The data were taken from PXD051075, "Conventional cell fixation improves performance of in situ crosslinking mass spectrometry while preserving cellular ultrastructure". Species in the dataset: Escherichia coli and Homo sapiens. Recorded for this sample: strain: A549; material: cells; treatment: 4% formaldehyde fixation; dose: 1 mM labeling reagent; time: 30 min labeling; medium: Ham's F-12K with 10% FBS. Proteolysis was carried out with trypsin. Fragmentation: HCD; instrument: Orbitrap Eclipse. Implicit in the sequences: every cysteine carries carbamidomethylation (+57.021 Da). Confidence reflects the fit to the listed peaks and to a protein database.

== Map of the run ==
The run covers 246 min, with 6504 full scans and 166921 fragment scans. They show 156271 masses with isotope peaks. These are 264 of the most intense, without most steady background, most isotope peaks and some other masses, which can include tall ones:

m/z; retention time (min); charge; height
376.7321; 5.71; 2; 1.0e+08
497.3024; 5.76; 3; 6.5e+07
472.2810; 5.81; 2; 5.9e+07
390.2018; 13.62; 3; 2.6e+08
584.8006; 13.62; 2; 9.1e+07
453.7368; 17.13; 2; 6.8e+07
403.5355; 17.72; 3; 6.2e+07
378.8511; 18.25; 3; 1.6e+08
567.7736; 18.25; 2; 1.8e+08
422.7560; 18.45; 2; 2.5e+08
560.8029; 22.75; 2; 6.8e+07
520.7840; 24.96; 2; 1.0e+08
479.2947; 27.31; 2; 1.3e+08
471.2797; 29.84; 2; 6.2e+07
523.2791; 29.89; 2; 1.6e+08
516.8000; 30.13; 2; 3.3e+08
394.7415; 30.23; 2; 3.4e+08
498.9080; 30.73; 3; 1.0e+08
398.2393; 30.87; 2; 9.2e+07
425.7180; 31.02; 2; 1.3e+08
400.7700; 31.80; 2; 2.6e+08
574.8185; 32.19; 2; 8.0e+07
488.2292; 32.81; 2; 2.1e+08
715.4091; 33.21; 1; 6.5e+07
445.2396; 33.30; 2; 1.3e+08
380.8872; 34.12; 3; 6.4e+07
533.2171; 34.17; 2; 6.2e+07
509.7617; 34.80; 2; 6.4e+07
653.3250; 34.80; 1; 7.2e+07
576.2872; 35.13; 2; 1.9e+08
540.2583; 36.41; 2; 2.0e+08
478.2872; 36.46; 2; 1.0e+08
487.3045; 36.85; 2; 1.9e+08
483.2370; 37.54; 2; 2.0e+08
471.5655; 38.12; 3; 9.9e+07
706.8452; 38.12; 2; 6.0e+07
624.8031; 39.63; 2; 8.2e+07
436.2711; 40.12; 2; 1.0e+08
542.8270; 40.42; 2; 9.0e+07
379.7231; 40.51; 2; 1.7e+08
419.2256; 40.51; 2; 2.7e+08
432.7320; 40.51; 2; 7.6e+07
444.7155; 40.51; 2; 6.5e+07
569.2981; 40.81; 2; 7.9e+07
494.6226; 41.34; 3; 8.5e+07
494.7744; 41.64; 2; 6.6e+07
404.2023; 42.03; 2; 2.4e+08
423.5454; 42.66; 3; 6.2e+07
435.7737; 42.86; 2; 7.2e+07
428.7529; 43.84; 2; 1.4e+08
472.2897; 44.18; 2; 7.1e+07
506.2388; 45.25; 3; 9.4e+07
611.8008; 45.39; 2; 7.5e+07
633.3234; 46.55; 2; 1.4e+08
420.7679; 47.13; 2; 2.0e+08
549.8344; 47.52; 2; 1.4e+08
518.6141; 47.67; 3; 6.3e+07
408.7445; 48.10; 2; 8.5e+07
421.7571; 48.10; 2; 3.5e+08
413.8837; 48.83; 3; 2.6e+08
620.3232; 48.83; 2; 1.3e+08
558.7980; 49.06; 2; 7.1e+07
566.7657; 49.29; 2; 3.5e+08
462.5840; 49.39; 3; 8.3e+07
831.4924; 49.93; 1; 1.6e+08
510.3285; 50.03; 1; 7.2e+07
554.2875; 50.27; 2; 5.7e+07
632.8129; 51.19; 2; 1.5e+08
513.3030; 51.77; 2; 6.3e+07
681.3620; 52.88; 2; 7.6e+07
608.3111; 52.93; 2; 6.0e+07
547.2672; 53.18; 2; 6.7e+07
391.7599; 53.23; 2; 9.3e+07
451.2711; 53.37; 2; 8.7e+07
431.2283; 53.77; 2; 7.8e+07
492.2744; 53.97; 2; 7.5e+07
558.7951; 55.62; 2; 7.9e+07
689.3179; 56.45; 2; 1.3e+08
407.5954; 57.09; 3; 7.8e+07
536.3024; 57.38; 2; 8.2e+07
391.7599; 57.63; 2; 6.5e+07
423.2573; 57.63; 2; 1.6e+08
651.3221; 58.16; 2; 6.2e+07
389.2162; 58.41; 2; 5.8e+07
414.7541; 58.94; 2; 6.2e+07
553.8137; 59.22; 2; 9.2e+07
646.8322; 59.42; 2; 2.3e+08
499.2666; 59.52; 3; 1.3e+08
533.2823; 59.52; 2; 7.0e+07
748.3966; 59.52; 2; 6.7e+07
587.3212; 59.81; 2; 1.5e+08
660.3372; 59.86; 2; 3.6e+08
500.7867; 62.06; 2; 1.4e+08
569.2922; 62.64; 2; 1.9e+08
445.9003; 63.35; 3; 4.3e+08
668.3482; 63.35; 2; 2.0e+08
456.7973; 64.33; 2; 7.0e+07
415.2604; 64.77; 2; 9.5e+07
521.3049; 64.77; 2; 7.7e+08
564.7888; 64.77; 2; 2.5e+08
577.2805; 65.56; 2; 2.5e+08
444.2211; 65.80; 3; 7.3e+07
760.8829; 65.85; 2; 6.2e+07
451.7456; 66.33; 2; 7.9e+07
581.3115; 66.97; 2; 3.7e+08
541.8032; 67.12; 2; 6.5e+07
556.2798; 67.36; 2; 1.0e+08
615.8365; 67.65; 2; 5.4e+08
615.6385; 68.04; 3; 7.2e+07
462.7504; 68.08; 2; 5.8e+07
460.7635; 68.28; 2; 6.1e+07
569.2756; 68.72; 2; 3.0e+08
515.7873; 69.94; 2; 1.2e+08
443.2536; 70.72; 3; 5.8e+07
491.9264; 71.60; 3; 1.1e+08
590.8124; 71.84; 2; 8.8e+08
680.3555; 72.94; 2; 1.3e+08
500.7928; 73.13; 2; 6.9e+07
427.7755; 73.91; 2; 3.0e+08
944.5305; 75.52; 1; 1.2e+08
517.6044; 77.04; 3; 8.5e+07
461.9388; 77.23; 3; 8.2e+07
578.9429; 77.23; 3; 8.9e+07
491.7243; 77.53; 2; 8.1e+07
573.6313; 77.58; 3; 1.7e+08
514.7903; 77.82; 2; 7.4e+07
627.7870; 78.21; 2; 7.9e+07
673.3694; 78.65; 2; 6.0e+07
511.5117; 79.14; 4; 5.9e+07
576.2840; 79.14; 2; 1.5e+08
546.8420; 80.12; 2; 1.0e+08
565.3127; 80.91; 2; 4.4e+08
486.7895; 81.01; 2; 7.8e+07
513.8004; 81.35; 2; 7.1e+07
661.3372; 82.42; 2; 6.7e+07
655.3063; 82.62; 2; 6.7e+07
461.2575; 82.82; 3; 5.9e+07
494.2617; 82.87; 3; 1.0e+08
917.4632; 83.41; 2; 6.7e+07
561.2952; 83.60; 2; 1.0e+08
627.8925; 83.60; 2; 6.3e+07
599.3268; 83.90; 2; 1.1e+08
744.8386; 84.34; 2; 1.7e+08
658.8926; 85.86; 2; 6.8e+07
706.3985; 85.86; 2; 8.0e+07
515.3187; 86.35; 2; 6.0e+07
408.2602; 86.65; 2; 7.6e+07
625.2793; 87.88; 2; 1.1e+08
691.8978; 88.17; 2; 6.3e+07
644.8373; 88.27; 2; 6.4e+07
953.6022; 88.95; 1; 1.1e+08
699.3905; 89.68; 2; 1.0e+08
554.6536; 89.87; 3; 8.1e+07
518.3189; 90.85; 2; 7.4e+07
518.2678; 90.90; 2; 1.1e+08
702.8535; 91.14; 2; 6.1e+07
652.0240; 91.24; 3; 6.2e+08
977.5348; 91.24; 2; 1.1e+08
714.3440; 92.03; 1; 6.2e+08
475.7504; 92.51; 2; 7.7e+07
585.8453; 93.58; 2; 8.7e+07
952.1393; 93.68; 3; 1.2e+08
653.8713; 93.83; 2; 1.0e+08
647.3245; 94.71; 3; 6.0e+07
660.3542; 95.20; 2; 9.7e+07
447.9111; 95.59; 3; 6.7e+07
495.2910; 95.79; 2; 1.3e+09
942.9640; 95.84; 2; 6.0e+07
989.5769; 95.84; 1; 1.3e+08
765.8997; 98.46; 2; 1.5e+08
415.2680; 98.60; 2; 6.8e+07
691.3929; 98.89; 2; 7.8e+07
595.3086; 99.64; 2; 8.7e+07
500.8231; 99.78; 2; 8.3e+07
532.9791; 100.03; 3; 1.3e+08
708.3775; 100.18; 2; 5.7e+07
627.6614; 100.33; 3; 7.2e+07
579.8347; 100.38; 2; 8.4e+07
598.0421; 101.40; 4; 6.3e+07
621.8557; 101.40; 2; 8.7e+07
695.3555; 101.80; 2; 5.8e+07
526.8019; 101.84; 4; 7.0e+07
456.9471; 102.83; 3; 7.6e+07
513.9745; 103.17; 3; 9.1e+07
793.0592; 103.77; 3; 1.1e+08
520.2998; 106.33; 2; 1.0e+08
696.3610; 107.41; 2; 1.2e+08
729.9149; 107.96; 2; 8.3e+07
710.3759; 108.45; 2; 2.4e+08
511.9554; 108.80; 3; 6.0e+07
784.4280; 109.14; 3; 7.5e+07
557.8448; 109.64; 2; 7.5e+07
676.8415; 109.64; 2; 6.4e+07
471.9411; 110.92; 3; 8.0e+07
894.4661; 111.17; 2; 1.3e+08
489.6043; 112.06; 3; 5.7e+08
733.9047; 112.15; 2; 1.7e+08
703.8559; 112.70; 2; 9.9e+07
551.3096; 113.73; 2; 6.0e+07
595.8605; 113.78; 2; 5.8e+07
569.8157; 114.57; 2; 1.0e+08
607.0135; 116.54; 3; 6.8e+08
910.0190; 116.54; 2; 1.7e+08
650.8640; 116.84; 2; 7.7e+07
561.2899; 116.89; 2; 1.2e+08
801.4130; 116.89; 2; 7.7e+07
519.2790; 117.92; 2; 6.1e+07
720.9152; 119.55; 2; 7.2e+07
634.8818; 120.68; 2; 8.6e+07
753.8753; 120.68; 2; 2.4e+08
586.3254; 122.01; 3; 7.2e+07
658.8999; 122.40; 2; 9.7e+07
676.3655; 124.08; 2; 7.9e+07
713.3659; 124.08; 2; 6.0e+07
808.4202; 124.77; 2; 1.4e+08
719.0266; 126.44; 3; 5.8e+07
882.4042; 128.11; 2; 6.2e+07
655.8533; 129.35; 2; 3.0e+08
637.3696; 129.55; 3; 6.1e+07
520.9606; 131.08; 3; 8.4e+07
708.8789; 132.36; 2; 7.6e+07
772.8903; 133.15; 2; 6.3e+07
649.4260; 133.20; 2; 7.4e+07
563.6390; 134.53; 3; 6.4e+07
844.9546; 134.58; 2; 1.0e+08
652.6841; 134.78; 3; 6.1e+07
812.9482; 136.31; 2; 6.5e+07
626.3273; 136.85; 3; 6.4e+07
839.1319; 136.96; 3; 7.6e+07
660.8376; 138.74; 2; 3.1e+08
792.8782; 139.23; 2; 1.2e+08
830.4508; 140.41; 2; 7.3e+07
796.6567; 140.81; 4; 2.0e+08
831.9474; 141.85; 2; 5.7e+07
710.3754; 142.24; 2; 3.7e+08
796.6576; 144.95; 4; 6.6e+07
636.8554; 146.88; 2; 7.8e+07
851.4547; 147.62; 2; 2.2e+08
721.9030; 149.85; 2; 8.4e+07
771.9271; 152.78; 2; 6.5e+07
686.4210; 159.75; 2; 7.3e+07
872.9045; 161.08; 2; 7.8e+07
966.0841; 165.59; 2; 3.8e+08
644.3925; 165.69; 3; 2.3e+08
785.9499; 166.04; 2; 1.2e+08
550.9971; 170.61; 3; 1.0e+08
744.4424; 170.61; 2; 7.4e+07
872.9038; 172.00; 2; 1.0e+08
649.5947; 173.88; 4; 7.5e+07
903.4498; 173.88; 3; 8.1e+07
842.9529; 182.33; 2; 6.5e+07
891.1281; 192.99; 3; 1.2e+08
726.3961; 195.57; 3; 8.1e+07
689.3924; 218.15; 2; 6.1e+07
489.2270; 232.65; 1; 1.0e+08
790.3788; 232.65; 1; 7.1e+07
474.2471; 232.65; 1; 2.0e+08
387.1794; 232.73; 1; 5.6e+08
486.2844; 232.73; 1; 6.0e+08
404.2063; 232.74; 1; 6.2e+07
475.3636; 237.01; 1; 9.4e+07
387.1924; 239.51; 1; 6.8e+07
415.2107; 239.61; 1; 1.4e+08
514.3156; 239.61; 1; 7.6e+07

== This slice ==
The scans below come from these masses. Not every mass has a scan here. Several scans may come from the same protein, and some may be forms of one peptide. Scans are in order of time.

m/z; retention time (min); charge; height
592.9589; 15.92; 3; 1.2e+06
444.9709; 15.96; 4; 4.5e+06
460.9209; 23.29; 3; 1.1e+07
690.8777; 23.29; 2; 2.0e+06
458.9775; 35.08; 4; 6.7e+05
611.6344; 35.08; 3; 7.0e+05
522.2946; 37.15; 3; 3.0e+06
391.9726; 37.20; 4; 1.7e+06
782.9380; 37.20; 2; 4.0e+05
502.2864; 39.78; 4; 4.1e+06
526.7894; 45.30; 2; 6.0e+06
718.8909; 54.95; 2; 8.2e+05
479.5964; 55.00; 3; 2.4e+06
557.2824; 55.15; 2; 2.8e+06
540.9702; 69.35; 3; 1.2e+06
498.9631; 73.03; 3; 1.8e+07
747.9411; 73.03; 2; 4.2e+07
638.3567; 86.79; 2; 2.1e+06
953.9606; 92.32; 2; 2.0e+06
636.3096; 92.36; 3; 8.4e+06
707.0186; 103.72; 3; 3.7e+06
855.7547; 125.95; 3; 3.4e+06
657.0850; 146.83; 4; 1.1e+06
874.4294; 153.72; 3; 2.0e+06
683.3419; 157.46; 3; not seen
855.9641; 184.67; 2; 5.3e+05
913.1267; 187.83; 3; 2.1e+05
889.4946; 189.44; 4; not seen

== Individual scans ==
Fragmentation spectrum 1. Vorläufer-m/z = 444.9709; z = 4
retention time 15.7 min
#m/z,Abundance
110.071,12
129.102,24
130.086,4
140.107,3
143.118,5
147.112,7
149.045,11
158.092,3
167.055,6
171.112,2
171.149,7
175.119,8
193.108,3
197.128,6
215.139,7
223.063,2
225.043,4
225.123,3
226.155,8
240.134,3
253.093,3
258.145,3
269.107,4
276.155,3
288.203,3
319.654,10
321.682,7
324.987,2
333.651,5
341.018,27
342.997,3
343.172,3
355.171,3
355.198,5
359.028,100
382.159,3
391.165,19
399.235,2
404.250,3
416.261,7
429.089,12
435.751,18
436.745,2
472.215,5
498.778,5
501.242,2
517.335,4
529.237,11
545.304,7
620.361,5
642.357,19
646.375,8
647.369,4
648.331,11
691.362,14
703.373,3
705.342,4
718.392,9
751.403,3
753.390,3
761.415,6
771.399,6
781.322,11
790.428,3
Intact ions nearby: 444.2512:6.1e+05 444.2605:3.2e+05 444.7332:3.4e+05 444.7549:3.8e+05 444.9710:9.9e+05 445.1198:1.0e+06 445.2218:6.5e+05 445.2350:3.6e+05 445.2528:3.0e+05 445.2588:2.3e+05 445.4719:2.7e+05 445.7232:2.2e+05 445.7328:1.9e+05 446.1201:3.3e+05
Peptide matches:
  RGEEGHDPKEPEQLR (confidence 0.99)
Source protein: Heterogeneous nuclear ribonucleoprotein A3 (HNRNPA3, P51991)
Annotation:
110.071 → H immonium
158.092 → y1-NH3
175.119 → y1
288.203 → y2
321.682 → y5^2
333.651 → b6^2
343.172 → b3
355.198 → PKE internal
382.159 → b7-H2O^2
391.165 → b7^2
399.235 → y3-NH3
416.261 → y3
472.215 → b4
498.778 → y8^2
501.242 → a5
529.237 → b5
545.304 → y4
642.357 → y5
753.390 → y6-H2O
771.399 → y6
781.322 → b7

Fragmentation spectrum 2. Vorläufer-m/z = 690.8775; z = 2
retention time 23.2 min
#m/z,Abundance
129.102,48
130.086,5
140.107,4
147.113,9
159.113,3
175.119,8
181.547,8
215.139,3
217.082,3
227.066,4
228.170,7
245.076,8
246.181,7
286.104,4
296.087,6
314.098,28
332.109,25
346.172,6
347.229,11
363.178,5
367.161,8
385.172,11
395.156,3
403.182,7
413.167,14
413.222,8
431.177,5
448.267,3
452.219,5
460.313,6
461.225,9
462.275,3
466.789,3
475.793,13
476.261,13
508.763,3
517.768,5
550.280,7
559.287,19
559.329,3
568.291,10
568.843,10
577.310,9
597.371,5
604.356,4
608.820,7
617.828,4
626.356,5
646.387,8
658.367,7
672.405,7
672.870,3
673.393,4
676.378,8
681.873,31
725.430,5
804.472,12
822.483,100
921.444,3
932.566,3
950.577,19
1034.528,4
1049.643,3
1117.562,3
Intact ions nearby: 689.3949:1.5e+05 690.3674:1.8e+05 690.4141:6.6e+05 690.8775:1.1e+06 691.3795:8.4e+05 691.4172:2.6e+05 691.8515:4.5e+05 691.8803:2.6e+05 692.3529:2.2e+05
Peptide matches:
  EDSVKPGAHLTVK (confidence 0.99)
Source protein: Heterogeneous nuclear ribonucleoprotein A3 (HNRNPA3, P51991)
Annotation:
129.102 → y1-H2O
130.086 → y1-NH3
147.113 → y1
215.139 → LT internal
217.082 → a2
227.066 → b2-H2O
228.170 → y2-H2O
245.076 → b2
246.181 → y2
314.098 → b3-H2O
332.109 → b3
347.229 → y3
363.178 → PGAH internal
403.182 → a4
413.167 → b4-H2O
431.177 → b4
452.219 → b9-H2O^2
460.313 → y4
461.225 → b9^2
466.789 → y9-H2O^2
475.793 → y9^2
476.261 → PGAHL internal
508.763 → b10-H2O^2
517.768 → b10^2
559.287 → b11-H2O^2
568.291 → b11^2
568.843 → y11^2
577.310 → PGAHLT internal
597.371 → y5
608.820 → b12-H2O^2
617.828 → b12^2
626.356 → y12^2
681.873 → precursor-H2O^2
725.430 → y7
804.472 → y8-H2O
822.483 → y8
921.444 → b9
932.566 → y9-H2O
950.577 → y9
1034.528 → b10
1049.643 → y10
1117.562 → b11-H2O

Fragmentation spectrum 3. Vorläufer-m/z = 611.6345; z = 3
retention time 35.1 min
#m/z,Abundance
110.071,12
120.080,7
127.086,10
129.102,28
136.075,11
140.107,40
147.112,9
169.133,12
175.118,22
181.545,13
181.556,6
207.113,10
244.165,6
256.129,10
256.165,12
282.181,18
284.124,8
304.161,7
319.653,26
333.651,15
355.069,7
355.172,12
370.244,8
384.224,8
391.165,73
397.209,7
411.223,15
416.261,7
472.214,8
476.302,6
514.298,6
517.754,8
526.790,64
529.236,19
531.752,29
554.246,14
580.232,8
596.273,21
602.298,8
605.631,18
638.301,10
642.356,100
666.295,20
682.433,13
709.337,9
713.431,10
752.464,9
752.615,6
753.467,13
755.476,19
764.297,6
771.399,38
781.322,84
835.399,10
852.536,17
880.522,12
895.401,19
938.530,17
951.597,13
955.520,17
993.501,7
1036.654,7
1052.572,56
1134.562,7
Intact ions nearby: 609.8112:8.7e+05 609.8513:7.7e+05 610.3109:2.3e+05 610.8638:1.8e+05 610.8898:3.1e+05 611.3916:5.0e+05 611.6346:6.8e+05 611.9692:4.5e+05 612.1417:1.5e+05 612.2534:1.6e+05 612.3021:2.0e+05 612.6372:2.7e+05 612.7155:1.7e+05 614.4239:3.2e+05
Against scan 1, this peptide measures about 56.03 Da heavier. The peaks in common include that scan's b5, b6^2, b7, b7^2, y1, y3, y5 and y6. Shifted by that mass, divided by the ion's charge: that scan's y8^2 to 526.790.
Peptide matches:
  RGEEGHDPK[Propionyl]EPEQLR (confidence 0.90)
Source protein: Heterogeneous nuclear ribonucleoprotein A3 (HNRNPA3, P51991)
Annotation:
110.071 → H immonium
175.118 → y1
282.181 → PK[Propionyl] internal
333.651 → b6^2
391.165 → b7^2
397.209 → DPK[Propionyl] internal
411.223 → PK[Propionyl]E internal
416.261 → y3
472.214 → b4
526.790 → y8^2
529.236 → b5
531.752 → b9^2
596.273 → b10^2
605.631 → precursor-H2O^3
638.301 → a6
642.356 → y5
666.295 → b6
764.297 → b7-NH3
771.399 → y6
781.322 → b7
955.520 → y7
1052.572 → y8

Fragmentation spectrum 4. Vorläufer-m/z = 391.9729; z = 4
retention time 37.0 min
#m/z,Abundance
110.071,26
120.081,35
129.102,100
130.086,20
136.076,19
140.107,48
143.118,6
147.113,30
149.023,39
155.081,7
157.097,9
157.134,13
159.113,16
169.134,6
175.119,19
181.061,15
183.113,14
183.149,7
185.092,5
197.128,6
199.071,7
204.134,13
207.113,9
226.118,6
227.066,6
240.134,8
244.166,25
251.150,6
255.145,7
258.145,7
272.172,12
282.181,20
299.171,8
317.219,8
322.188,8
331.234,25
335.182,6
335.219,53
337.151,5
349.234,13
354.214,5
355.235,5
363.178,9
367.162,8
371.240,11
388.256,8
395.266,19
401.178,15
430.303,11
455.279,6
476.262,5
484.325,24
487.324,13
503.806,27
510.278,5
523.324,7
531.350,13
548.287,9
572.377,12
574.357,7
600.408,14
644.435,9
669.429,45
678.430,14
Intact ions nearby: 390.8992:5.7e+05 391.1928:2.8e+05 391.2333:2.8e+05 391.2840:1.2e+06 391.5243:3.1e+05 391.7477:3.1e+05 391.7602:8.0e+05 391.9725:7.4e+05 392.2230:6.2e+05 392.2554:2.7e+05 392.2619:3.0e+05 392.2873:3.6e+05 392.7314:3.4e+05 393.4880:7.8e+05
Against scan 2, the neutral mass is about 184.12 Da heavier. The peaks in common include that scan's y1. Shifted by that mass: scan 2's y2 to 430.303 (y3 here), y3 to 531.350 (y4 here), y4 to 644.435 (y5 here).
Peptide matches:
  EDSVKPGAHLTVK[Propionyl]K (confidence 0.90)
Source protein: Heterogeneous nuclear ribonucleoprotein A3 (HNRNPA3, P51991)
Annotation:
110.071 → H immonium
129.102 → y1-H2O
130.086 → y1-NH3
147.113 → y1
227.066 → b2-H2O
331.234 → y2
430.303 → y3
455.279 → y8^2
503.806 → y9^2
531.350 → y4
644.435 → y5

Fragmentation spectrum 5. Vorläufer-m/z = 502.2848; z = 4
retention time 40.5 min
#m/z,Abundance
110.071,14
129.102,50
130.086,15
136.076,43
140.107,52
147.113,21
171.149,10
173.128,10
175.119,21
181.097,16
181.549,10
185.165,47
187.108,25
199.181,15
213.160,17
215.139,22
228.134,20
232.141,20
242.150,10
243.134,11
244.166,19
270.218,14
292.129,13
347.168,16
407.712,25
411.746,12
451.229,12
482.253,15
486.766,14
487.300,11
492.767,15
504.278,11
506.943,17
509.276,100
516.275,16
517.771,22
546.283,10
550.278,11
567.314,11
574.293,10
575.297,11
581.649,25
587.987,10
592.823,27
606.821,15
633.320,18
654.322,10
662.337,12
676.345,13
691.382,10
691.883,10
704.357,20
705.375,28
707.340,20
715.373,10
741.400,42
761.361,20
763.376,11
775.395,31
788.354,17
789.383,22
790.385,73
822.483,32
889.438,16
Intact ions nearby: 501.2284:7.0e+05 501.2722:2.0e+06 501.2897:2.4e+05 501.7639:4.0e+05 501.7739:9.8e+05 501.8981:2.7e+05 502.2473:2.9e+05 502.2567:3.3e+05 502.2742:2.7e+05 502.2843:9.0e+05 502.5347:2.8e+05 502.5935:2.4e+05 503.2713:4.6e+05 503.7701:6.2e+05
Peptide matches:
  RAVSREDSVK[Propionyl]PGAHLTVK (confidence 0.40)
Source protein: Heterogeneous nuclear ribonucleoprotein A3 (HNRNPA3, P51991), if the peptide is right
Annotation:
110.071 → H immonium
129.102 → y1-H2O
130.086 → y1-NH3
147.113 → y1
407.712 → b7^2
411.746 → y8^2
451.229 → b8^2
516.275 → b14^3
592.823 → b10^2
705.375 → b13^2
822.483 → y8

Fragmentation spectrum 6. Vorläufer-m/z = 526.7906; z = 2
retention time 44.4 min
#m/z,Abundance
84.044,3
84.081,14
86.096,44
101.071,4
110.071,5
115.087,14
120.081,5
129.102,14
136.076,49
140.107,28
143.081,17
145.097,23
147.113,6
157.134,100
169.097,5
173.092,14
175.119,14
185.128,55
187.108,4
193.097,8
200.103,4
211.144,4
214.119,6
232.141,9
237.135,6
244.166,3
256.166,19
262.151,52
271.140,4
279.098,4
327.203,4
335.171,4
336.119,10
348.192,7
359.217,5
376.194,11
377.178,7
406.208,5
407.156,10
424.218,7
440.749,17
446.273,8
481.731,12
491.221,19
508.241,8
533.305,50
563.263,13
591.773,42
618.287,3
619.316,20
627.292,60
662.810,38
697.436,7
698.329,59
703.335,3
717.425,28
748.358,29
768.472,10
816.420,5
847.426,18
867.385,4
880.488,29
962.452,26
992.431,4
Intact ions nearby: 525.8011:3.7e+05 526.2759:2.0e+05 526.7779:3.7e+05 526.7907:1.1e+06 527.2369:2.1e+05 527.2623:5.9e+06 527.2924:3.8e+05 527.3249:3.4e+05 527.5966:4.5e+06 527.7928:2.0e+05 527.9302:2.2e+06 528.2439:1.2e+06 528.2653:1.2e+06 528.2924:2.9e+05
Peptide matches:
  TAYK[Propionyl]STIGR (confidence 0.90)
Source protein: Annexin A4 (ANXA4, P09525)
Annotation:
86.096 → L/I immonium
136.076 → Y immonium
145.097 → a2
173.092 → b2
175.119 → y1
232.141 → y2
359.217 → y6^2
440.749 → y7^2
446.273 → y4
533.305 → y5
717.425 → y6
880.488 → y7

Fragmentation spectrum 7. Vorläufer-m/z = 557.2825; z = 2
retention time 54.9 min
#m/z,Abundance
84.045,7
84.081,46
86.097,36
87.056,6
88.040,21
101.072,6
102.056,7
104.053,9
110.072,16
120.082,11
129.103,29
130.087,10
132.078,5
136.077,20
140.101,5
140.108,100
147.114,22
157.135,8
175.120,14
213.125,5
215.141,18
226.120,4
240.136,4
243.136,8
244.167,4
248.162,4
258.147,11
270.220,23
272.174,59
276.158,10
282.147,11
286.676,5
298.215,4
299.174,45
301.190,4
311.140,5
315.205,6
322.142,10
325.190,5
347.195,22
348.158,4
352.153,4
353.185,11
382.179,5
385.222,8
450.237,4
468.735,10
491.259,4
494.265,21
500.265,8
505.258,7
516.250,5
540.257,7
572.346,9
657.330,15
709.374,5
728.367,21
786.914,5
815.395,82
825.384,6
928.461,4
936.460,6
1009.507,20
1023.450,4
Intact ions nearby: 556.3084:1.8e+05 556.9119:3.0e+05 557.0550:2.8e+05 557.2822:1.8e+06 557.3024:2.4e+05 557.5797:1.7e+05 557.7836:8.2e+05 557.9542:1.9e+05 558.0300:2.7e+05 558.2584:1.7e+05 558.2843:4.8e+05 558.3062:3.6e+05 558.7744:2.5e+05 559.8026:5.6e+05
Peptide matches:
  NK[Propionyl]SAYFAEK (confidence 0.90)
Source protein: Annexin A4 (ANXA4, P09525)
Annotation:
84.045 → E-H2O immonium
84.081 → K-NH3 immonium
87.056 → a1
102.056 → E immonium
120.082 → F immonium
129.103 → y1-H2O
130.087 → y1-NH3
136.077 → Y immonium
147.114 → y1
258.147 → y2-H2O
276.158 → y2
282.147 → b2-NH3
299.174 → b2
322.142 → SAY internal
347.195 → y3
348.158 → FAE internal
382.179 → AYF internal
491.259 → y8-H2O^2
494.265 → y4
500.265 → y8^2
657.330 → y5
728.367 → y6
815.395 → y7

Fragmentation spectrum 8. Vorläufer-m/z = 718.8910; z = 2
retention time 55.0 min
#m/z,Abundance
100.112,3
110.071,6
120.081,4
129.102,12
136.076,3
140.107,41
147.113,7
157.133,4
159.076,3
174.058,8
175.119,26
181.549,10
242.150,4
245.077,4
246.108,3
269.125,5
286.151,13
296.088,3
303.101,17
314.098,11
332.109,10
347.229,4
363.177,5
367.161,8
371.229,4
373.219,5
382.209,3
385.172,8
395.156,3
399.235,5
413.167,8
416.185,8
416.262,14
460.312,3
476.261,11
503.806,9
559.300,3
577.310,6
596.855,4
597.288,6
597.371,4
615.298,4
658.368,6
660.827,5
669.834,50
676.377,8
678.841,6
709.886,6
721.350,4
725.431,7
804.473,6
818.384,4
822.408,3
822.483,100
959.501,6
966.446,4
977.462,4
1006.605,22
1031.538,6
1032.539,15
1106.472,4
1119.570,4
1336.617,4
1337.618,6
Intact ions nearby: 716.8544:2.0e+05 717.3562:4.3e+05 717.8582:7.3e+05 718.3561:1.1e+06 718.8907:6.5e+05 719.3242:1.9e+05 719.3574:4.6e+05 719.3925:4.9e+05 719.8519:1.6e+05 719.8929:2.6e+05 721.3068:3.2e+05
Against scan 2, this peptide measures about 56.03 Da heavier. Recurring here: that scan's b2, b3, y1, y3, y4, y5, y7 and y8. Moved by the same mass, divided by the ion's charge: scan 2's b9 to 977.462, y9 to 1006.605, y9^2 to 503.806, y11^2 to 596.855.
Peptide matches:
  EDSVK[Propionyl]PGAHLTVK (confidence 0.90)
Source protein: Heterogeneous nuclear ribonucleoprotein A3 (HNRNPA3, P51991)
Annotation:
110.071 → H immonium
129.102 → y1-H2O
147.113 → y1
245.077 → b2
314.098 → b3-H2O
332.109 → b3
347.229 → y3
363.177 → PGAH internal
371.229 → SVK[Propionyl] internal
413.167 → b4-H2O
460.312 → y4
476.261 → PGAHL internal
503.806 → y9^2
577.310 → PGAHLT internal
596.855 → y11^2
597.288 → b5-H2O
597.371 → y5
615.298 → b5
709.886 → precursor-H2O^2
725.431 → y7
804.473 → y8-H2O
822.483 → y8
977.462 → b9
1006.605 → y9

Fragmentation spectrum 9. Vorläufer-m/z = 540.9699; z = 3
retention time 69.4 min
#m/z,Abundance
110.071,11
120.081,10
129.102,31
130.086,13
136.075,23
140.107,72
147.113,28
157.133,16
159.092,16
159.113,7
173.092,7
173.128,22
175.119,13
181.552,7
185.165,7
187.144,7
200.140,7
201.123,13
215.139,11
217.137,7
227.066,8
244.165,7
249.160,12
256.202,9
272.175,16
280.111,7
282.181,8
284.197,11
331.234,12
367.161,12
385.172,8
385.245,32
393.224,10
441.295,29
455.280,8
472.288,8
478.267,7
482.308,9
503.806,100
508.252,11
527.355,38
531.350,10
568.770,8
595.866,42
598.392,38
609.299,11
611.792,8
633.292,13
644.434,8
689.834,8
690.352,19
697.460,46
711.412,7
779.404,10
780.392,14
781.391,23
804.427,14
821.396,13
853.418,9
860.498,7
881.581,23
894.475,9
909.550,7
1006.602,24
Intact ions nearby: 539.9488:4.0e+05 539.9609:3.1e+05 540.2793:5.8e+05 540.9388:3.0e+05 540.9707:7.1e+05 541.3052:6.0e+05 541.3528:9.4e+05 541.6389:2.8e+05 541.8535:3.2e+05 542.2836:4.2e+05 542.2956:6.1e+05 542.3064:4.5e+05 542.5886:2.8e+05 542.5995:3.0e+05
Compared with scan 4, the neutral mass is about 56.03 Da heavier. Recurring here: scan 4's y1, y2, y4, y5, y8^2 and y9^2.
Peptide matches:
  EDSVK[Propionyl]PGAHLTVK[Propionyl]K (confidence 0.90)
Source protein: Heterogeneous nuclear ribonucleoprotein A3 (HNRNPA3, P51991)
Annotation:
110.071 → H immonium
129.102 → y1-H2O
130.086 → y1-NH3
147.113 → y1
227.066 → b2-H2O
331.234 → y2
385.245 → TVK[Propionyl] internal
455.280 → y8^2
503.806 → y9^2
531.350 → y4
595.866 → y10^2
644.434 → y5
909.550 → y8
1006.602 → y9

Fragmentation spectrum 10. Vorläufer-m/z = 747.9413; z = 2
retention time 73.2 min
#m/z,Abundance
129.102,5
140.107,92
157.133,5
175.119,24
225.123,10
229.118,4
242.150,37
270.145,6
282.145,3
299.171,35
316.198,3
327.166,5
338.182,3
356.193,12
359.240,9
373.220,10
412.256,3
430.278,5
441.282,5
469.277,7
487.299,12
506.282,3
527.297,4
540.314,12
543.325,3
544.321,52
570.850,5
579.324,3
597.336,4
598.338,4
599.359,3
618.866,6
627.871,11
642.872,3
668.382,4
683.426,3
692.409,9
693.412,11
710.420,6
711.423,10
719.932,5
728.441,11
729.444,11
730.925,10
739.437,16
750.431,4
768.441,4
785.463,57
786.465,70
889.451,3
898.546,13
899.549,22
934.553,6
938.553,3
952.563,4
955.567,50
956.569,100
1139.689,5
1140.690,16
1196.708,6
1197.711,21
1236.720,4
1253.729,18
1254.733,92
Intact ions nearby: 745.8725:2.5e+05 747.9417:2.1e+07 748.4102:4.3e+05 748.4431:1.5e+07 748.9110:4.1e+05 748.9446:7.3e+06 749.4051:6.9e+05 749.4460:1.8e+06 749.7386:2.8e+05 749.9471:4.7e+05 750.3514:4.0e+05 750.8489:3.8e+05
Peptide matches:
  ASKKQQLLATAAHK (confidence 0.90)
Source protein: ATP-dependent DNA helicase Q5 (RECQL5, O94762)
Annotation:
129.102 → y1-H2O
270.145 → b3-NH3
338.182 → y3-NH3
527.297 → y5
543.325 → b5
570.850 → b11^2
598.338 → y6
693.412 → y7-H2O
711.423 → y7
739.437 → precursor-NH3^2
934.553 → y9-H2O
952.563 → y9
1140.690 → b11

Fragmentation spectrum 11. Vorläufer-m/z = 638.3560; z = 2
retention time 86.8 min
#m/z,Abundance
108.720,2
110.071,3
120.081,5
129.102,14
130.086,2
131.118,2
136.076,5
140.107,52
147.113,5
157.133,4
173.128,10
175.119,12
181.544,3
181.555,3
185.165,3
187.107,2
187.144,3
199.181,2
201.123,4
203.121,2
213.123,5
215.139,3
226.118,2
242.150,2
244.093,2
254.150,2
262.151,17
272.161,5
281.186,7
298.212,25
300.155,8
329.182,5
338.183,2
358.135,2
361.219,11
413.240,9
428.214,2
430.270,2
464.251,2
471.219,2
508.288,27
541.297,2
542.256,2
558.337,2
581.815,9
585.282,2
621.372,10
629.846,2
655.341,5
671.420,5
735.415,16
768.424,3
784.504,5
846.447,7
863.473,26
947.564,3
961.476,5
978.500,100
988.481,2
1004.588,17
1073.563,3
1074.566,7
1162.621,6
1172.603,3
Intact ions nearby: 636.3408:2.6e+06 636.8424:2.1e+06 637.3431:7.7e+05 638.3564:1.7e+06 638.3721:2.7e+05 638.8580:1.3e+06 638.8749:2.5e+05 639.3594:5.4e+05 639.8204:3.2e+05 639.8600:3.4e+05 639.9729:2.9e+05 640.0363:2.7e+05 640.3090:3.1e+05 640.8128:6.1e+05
Peptide matches:
  LK[Propionyl]DQNIFVSR (confidence 0.90)
Source protein: RNA-binding protein 28 (RBM28, Q9NW13)
Annotation:
120.081 → F immonium
175.119 → y1
187.107 → VS internal
244.093 → DQ internal
262.151 → y2
272.161 → K[Propionyl]D-CO internal
281.186 → b2-NH3
298.212 → b2
300.155 → K[Propionyl]D internal
358.135 → DQN internal
361.219 → y3
413.240 → b3
428.214 → K[Propionyl]DQ internal
471.219 → DQNI internal
508.288 → y4
541.297 → b4
542.256 → K[Propionyl]DQN internal
581.815 → y9^2
621.372 → y5
629.846 → precursor-NH3^2
655.341 → b5
735.415 → y6
768.424 → b6
846.447 → y7-NH3
863.473 → y7
961.476 → y8-NH3
978.500 → y8
1162.621 → y9

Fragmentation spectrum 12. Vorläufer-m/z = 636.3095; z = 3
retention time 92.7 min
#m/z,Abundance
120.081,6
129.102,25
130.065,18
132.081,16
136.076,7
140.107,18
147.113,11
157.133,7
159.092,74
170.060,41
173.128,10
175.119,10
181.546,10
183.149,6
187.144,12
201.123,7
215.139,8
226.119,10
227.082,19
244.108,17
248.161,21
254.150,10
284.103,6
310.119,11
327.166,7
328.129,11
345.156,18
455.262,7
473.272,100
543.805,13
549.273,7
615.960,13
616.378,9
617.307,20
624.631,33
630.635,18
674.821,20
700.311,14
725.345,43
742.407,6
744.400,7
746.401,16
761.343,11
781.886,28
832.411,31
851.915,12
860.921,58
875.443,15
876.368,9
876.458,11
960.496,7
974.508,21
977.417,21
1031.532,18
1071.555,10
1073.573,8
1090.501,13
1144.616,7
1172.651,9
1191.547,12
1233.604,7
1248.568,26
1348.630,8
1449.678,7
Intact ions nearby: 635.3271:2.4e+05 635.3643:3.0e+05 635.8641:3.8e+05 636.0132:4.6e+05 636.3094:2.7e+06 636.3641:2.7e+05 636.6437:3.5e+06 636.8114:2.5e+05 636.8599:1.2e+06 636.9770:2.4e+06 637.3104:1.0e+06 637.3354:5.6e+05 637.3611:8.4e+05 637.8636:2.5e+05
Peptide matches:
  WGTLTDCVVMRDPQTK (confidence 0.99)
Source protein: Heterogeneous nuclear ribonucleoprotein A3 (HNRNPA3, P51991)
Annotation:
129.102 → y1-H2O
147.113 → y1
159.092 → W immonium
187.144 → TL-CO internal
215.139 → TL internal
226.119 → PQ internal
244.108 → b2
248.161 → y2
327.166 → PQT internal
345.156 → b3
455.262 → y4-H2O
473.272 → y4
617.307 → y10^2
630.635 → precursor-NH3^3
674.821 → y11^2
725.345 → y12^2
744.400 → y6
781.886 → y13^2
832.411 → y14^2
851.915 → y15-H2O^2
860.921 → y15^2
875.443 → y7
974.508 → y8
1073.573 → y9
1233.604 → y10
1348.630 → y11
1449.678 → y12

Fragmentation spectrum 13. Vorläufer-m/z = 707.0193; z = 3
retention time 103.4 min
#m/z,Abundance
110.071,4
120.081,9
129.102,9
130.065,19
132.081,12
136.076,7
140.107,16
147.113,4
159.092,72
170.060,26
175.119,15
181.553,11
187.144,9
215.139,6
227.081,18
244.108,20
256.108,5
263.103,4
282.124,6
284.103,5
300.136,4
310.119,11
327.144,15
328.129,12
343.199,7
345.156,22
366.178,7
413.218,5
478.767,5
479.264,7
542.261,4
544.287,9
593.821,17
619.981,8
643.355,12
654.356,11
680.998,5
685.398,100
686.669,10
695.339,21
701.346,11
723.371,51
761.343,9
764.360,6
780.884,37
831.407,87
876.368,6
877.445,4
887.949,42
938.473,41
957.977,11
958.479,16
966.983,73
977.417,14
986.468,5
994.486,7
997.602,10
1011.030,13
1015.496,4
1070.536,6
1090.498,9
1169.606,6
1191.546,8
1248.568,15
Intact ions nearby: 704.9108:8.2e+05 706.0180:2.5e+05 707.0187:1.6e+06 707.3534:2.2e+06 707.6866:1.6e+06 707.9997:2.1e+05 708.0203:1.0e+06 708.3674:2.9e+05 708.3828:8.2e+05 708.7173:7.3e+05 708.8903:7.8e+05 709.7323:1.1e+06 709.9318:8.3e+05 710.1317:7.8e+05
Compared with scan 12, this peptide measures about 212.13 Da heavier. Recurring here: scan 12's b2 and b3. Shifted by that mass, divided by the ion's charge: scan 12's y4 to 685.398 (y5 here), y10^2 to 723.371 (y11^2 here), y11^2 to 780.884 (y12^2 here), y12^2 to 831.407 (y13^2 here), y13^2 to 887.949 (y14^2 here).
Peptide matches:
  WGTLTDCVVMRDPQTK[Propionyl]R (confidence 0.90)
Source protein: Heterogeneous nuclear ribonucleoprotein A3 (HNRNPA3, P51991)
Annotation:
159.092 → W immonium
175.119 → y1
187.144 → TL-CO internal
215.139 → TL internal
244.108 → b2
327.144 → b3-H2O
345.156 → b3
478.767 → y7^2
544.287 → y8^2
593.821 → y9^2
643.355 → y10^2
685.398 → y5
701.346 → precursor-NH3^3
723.371 → y11^2
780.884 → y12^2
831.407 → y13^2
887.949 → y14^2
938.473 → y15^2
957.977 → y16-H2O^2
958.479 → y16-NH3^2
966.983 → y16^2
1070.536 → y8-NH3
1169.606 → y9-NH3

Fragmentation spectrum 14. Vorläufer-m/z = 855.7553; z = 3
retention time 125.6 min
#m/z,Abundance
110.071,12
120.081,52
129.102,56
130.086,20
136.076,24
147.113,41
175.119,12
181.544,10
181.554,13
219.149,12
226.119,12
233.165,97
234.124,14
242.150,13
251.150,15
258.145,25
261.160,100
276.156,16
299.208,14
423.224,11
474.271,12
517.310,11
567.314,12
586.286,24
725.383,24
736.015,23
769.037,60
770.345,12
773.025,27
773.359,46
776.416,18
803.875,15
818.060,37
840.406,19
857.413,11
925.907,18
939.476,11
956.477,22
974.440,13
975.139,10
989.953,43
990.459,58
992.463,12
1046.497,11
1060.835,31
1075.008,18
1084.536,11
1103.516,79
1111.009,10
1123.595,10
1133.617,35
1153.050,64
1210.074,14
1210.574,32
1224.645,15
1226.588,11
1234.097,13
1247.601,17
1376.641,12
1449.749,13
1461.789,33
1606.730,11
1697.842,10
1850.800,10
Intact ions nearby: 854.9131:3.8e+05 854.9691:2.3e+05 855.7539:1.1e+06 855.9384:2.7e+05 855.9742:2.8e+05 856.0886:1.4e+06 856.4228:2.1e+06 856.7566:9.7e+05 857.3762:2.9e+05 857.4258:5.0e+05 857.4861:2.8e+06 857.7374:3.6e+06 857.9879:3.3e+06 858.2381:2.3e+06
Peptide matches:
  IFVGGIKEDTEEYNLRDYFEK (confidence 0.99)
Source protein: Heterogeneous nuclear ribonucleoprotein A3 (HNRNPA3, P51991)
Annotation:
120.081 → F immonium
129.102 → y1-H2O
130.086 → y1-NH3
136.076 → Y immonium
147.113 → y1
233.165 → a2
258.145 → y2-H2O
261.160 → b2
276.156 → y2
299.208 → GIK internal
423.224 → y3
474.271 → b5
586.286 → y4
736.015 → y18^3
769.037 → y19^3
803.875 → y12^2
818.060 → y20^3
857.413 → y6
925.907 → y14^2
989.953 → y15^2
990.459 → y15^2 M+1
1046.497 → y16^2
1075.008 → y17^2
1084.536 → y8
1103.516 → y18^2
1153.050 → y19^2
1210.074 → b20^2
1210.574 → b20^2 M+1
1226.588 → y20^2
1247.601 → y9
1376.641 → y10
1606.730 → y12
1850.800 → y14

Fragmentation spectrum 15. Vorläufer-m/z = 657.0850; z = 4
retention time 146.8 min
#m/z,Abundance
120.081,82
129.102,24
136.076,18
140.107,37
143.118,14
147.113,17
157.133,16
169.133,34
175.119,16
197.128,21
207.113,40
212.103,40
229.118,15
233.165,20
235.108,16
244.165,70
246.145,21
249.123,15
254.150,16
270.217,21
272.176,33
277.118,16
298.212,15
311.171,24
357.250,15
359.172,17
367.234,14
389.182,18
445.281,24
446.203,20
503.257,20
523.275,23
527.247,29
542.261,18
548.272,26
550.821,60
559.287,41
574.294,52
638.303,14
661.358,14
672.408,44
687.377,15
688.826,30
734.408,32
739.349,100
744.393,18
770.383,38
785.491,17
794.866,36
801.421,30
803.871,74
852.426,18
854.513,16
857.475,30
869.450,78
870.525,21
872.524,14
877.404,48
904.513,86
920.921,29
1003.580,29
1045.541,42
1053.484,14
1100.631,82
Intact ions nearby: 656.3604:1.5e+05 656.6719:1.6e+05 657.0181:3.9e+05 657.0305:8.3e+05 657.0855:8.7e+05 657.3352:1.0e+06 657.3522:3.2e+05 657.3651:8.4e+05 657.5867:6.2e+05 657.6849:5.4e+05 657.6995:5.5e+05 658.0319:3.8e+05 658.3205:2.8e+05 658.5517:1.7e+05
Peptide matches:
  K[Propionyl]LFIGGLSFETTDDSLREHFEK (confidence 0.75)
  [Propionyl]-KLFIGGLSFETTDDSLREHFEK (confidence 0.05)
Same sequence; the site is what is uncertain.
Source protein: Heterogeneous nuclear ribonucleoprotein A3 (HNRNPA3, P51991)
Annotation for the first candidate:
120.081 → F immonium
129.102 → y1-H2O
147.113 → y1
157.133 → a1
270.217 → a2
298.212 → b2
445.281 → b3
523.275 → y8^2
638.303 → y10^2
672.408 → b6
688.826 → y11^2
739.349 → y12^2
785.491 → b7
794.866 → y13-H2O^2
803.871 → y13^2
854.513 → b8-H2O
872.524 → b8
877.404 → y14^2
920.921 → y15^2
1045.541 → y8

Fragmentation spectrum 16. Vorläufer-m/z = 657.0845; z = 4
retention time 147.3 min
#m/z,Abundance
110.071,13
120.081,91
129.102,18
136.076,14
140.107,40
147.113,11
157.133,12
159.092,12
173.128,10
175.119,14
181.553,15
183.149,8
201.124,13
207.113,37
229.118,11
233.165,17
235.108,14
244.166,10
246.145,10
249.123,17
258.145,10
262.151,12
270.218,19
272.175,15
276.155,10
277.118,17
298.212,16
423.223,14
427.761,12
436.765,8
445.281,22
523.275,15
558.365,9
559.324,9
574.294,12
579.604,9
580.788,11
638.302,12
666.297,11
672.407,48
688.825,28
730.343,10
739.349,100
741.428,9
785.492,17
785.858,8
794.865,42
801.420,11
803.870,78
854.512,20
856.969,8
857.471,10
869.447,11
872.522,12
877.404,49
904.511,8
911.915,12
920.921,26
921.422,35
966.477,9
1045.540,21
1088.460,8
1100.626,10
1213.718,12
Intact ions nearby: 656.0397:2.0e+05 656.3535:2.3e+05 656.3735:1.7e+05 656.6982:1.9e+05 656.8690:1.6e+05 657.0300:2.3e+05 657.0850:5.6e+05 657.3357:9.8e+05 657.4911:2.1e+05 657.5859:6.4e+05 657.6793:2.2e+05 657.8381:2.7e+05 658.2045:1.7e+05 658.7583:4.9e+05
Peptide matches:
  K[Propionyl]LFIGGLSFETTDDSLREHFEK (confidence 0.65)
  [Propionyl]-KLFIGGLSFETTDDSLREHFEK (confidence 0.15)
Same sequence; the site is what is uncertain.
Source protein: Heterogeneous nuclear ribonucleoprotein A3 (HNRNPA3, P51991), if the peptide is right
Annotation for the first candidate:
110.071 → H immonium
120.081 → F immonium
129.102 → y1-H2O
147.113 → y1
157.133 → a1
173.128 → LS-CO internal
201.124 → LS internal
207.113 → SF-CO internal
235.108 → SF internal
249.123 → FE-CO internal
258.145 → y2-H2O
270.218 → a2
276.155 → y2
277.118 → FE internal
298.212 → b2
423.223 → y3
427.761 → b8-H2O^2
436.765 → b8^2
445.281 → b3
523.275 → y8^2
558.365 → b4
580.788 → y9^2
638.302 → y10^2
672.407 → b6
688.825 → y11^2
730.343 → y12-H2O^2
739.349 → y12^2
785.492 → b7
794.865 → y13-H2O^2
803.870 → y13^2
854.512 → b8-H2O
872.522 → b8
877.404 → y14^2
911.915 → y15-H2O^2
920.921 → y15^2
921.422 → y15^2 M+1
1045.540 → y8

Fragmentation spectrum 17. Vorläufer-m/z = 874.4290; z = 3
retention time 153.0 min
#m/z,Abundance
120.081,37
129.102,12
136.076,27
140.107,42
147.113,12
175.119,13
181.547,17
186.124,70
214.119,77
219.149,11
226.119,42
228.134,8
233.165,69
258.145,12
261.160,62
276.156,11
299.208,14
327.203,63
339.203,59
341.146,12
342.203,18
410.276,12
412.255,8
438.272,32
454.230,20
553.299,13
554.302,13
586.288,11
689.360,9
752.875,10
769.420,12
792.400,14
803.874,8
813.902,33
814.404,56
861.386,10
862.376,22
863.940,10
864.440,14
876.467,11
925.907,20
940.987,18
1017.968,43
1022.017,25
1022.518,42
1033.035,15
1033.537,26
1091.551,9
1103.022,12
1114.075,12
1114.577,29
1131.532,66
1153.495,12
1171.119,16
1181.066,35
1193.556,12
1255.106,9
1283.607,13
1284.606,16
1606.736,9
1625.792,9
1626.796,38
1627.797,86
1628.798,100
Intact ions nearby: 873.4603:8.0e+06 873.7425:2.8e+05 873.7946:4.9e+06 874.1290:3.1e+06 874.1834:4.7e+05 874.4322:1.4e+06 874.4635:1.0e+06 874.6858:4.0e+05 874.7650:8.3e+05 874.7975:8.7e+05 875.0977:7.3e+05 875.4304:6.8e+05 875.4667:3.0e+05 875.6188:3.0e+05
Against scan 14, the neutral mass is about 56.02 Da heavier. The peaks in common include that scan's b2, y1, y2, y4, y12, y12^2 and y14^2. Shifted by that mass, divided by the ion's charge: that scan's y15^2 to 1017.968, y17^2 to 1103.022, y18^2 to 1131.532, y19^2 to 1181.066.
Peptide matches:
  IFVGGIK[Propionyl]EDTEEYNLRDYFEK (confidence 0.90)
Source protein: Heterogeneous nuclear ribonucleoprotein A3 (HNRNPA3, P51991)
Annotation:
120.081 → F immonium
129.102 → y1-H2O
136.076 → Y immonium
147.113 → y1
214.119 → VGG internal
228.134 → GGI internal
233.165 → a2
258.145 → y2-H2O
261.160 → b2
276.156 → y2
327.203 → VGGI internal
412.255 → GGIK[Propionyl] internal
586.288 → y4
803.874 → y12^2
861.386 → y13^2
925.907 → y14^2
1017.968 → y15^2
1103.022 → y17^2
1131.532 → y18^2
1181.066 → y19^2
1606.736 → y12

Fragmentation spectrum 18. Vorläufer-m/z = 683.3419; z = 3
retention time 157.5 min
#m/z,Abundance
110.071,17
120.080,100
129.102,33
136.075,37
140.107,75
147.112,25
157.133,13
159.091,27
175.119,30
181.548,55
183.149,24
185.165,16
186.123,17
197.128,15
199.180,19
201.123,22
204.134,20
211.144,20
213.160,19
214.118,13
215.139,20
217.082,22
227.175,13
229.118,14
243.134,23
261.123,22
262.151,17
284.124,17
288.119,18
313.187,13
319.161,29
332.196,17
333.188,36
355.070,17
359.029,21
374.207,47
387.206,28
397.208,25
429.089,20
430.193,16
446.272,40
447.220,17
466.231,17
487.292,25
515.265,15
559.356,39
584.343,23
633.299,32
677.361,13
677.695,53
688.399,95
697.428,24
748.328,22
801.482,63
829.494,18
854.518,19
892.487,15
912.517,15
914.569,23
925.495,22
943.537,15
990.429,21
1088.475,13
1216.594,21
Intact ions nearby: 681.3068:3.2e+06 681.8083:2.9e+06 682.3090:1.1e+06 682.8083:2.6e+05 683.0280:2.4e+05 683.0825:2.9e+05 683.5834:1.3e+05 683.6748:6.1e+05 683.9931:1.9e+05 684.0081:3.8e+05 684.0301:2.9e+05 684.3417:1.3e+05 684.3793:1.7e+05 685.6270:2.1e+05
Peptide matches:
  AMK[Propionyl]GAGTDEGCLIEILASR (confidence 0.90)
Source protein: Annexin A4 (ANXA4, P09525)
Annotation:
175.119 → y1
262.151 → y2
313.187 → K[Propionyl]GA internal
333.188 → y3
387.206 → b3
446.272 → y4
515.265 → b5
559.356 → y5
688.399 → y6
801.482 → y7
914.569 → y8

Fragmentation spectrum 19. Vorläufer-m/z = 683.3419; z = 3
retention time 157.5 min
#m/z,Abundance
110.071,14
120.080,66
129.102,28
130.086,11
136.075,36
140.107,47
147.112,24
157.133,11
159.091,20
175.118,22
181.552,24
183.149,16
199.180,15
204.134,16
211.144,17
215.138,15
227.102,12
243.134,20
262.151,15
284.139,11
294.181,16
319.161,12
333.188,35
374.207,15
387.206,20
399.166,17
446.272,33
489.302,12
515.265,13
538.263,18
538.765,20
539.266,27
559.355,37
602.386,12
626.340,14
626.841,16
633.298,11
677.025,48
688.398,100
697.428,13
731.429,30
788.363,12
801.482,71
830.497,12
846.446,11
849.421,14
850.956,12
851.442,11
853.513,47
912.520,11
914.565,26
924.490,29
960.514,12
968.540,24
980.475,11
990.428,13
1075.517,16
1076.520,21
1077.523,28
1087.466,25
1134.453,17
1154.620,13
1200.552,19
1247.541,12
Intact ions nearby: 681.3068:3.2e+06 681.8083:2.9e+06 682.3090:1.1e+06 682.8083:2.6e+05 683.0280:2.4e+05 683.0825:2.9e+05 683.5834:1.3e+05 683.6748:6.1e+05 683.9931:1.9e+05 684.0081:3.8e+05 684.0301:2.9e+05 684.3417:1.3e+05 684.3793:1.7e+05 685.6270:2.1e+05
The same precursor as scan 18 and at about the same time. Recurring here: scan 18's y1, y2, y3, y4, y5, y6, y7 and y8.
Peptide matches:
  AMK[Propionyl]GAGTDEGCLIEILASR (confidence 0.85)
Source protein: Annexin A4 (ANXA4, P09525)
Annotation:
175.118 → y1
262.151 → y2
333.188 → y3
387.206 → b3
446.272 → y4
515.265 → b5
559.355 → y5
688.398 → y6
788.363 → b8
801.482 → y7
849.421 → b16-H2O^2
914.565 → y8
980.475 → y18-NH3^2
1134.453 → b11
1247.541 → b12

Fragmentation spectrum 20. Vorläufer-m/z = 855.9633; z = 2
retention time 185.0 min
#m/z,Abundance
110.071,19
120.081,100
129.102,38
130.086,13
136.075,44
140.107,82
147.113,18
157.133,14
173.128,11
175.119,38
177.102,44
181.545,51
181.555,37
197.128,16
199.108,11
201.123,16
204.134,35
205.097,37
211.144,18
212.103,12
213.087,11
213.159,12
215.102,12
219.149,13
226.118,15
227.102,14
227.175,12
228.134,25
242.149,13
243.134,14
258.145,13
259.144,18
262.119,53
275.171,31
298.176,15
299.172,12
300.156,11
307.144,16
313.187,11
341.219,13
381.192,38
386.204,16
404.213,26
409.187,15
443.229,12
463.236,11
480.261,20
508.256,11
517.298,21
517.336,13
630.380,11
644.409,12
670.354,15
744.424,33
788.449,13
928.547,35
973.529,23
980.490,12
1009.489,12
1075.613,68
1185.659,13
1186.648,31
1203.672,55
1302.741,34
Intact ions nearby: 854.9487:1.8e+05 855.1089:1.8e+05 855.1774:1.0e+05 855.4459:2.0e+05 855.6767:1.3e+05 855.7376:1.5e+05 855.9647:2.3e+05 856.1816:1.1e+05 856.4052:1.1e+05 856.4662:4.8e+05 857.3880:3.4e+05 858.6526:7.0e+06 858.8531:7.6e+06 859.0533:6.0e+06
Peptide matches:
  GFGFVQFK[Propionyl]NLLEAGK (confidence 0.90)
Source protein: RNA-binding protein 28 (RBM28, Q9NW13)
Annotation:
120.081 → F immonium
129.102 → y1-H2O
130.086 → y1-NH3
147.113 → y1
177.102 → a2
204.134 → y2
205.097 → b2
227.175 → LL internal
228.134 → VQ internal
243.134 → LE internal
258.145 → y3-NH3
262.119 → b3
275.171 → y3
299.172 → K[Propionyl]N internal
341.219 → NLL internal
381.192 → a4
386.204 → y4-H2O
404.213 → y4
409.187 → b4
480.261 → a5
508.256 → b5
517.298 → y5
630.380 → y6
744.424 → y7
928.547 → y8
1075.613 → y9
1185.659 → y10-H2O
1186.648 → y10-NH3
1203.672 → y10
1302.741 → y11

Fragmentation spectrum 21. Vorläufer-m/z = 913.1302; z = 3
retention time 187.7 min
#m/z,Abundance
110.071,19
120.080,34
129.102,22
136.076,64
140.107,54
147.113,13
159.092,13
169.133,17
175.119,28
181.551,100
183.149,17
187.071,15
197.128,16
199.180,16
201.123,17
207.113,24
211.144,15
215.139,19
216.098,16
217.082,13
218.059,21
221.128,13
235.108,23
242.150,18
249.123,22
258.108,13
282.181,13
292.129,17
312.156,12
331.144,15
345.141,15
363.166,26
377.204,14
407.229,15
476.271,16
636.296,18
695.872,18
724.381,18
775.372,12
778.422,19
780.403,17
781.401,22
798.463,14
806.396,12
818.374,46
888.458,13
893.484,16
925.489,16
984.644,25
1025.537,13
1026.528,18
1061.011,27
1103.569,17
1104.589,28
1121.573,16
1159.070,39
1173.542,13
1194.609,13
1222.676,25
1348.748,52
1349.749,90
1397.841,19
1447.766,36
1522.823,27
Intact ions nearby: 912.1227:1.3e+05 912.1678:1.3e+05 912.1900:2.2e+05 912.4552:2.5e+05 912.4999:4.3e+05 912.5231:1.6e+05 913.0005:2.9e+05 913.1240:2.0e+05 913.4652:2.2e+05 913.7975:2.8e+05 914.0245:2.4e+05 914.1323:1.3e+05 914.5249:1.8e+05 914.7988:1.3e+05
Peptide matches: unidentified

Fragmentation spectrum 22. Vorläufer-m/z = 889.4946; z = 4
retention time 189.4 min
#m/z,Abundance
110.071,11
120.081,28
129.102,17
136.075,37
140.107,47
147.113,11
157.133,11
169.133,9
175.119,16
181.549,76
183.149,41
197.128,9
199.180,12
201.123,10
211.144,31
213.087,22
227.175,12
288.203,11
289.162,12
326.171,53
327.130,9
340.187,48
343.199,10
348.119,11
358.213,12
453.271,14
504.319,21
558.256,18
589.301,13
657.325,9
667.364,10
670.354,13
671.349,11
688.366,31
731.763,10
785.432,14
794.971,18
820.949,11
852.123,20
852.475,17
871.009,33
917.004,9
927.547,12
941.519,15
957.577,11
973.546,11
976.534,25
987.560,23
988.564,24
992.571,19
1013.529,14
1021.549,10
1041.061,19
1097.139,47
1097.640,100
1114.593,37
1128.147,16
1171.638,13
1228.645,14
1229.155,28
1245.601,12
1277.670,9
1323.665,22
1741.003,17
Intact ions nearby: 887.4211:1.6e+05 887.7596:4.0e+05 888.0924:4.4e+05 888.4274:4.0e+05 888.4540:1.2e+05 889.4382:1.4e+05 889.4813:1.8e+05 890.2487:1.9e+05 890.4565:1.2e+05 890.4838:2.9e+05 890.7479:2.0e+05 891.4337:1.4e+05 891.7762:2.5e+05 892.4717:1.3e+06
Peptide matches:
  QLAEFVPLDYSVPIEIPTIK[Propionyl]CKPDKLPLFK (confidence 0.15)
  QLAEFVPLDYSVPIEIPTIKCK[Propionyl]PDKLPLFK (confidence 0.15)
Same sequence; the site is what is uncertain.
Source protein: Large ribosomal subunit protein mL65 (MRPS30, Q9NP92), if the peptide is right
Annotation for the first candidate:
120.081 → F immonium
129.102 → y1-H2O
136.075 → Y immonium
147.113 → y1
326.171 → PLD internal
340.187 → PIE internal
358.213 → PLF internal
453.271 → PIEI internal
504.319 → y4
589.301 → b5
670.354 → b6-H2O
688.366 → b6
731.763 → y18^3
871.009 → y14^2
927.547 → y15^2
957.577 → y8
1013.529 → b9
1097.139 → y18^2
1097.640 → y18^2 M+1
1741.003 → y14

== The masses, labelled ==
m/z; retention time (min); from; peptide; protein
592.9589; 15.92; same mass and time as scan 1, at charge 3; RGEEGHDPKEPEQLR; HNRNPA3
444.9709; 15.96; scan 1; RGEEGHDPKEPEQLR; HNRNPA3
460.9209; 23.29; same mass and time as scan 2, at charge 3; EDSVKPGAHLTVK; HNRNPA3
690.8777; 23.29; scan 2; EDSVKPGAHLTVK; HNRNPA3
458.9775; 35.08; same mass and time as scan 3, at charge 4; RGEEGHDPK[Propionyl]EPEQLR; HNRNPA3
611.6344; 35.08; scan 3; RGEEGHDPK[Propionyl]EPEQLR; HNRNPA3
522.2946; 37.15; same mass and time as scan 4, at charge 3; EDSVKPGAHLTVK[Propionyl]K; HNRNPA3
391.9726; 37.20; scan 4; EDSVKPGAHLTVK[Propionyl]K; HNRNPA3
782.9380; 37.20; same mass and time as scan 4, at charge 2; EDSVKPGAHLTVK[Propionyl]K; HNRNPA3
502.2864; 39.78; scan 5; RAVSREDSVK[Propionyl]PGAHLTVK (only a guess); HNRNPA3, if the peptide is right
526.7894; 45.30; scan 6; TAYK[Propionyl]STIGR; ANXA4
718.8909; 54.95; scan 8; EDSVK[Propionyl]PGAHLTVK; HNRNPA3
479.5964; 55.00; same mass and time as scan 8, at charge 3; EDSVK[Propionyl]PGAHLTVK; HNRNPA3
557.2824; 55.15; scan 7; NK[Propionyl]SAYFAEK; ANXA4
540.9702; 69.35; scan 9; EDSVK[Propionyl]PGAHLTVK[Propionyl]K; HNRNPA3
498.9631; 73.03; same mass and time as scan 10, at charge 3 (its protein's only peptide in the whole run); ASKKQQLLATAAHK; RECQL5 (rests on one peptide)
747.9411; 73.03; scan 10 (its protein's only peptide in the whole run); ASKKQQLLATAAHK; RECQL5 (rests on one peptide)
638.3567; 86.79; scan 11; LK[Propionyl]DQNIFVSR; RBM28
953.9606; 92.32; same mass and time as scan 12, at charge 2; WGTLTDCVVMRDPQTK; HNRNPA3
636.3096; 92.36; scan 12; WGTLTDCVVMRDPQTK; HNRNPA3
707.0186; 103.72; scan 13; WGTLTDCVVMRDPQTK[Propionyl]R; HNRNPA3
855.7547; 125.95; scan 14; IFVGGIKEDTEEYNLRDYFEK; HNRNPA3
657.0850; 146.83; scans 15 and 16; K[Propionyl]LFIGGLSFETTDDSLREHFEK (site uncertain); HNRNPA3
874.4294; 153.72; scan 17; IFVGGIK[Propionyl]EDTEEYNLRDYFEK; HNRNPA3
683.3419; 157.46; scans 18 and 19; AMK[Propionyl]GAGTDEGCLIEILASR; ANXA4
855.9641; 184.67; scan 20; GFGFVQFK[Propionyl]NLLEAGK; RBM28
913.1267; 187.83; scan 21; unknown; -
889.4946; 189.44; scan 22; QLAEFVPLDYSVPIEIPTIK[Propionyl]CKPDKLPLFK (only a guess); MRPS30, if the peptide is right

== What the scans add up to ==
- Scans 1, 2, 3, 4, 8, 9, 12, 13, 14, 15 and 17: 7 peptides of Heterogeneous nuclear ribonucleoprotein A3 (HNRNPA3, P51991). These scans cover residues 21-74 and 114-148 of its 378 residues. Scans 5 and 16 may belong here too.
- Scans 6, 7, 18 and 19: 3 peptides of Annexin A4 (ANXA4, P09525). These scans cover residues 54-62, 98-116 and 245-253 of its 319 residues.
- Scans 11 and 20: 2 peptides of RNA-binding protein 28 (RBM28, Q9NW13). These scans cover residues 155-169 and 477-486 of its 759 residues.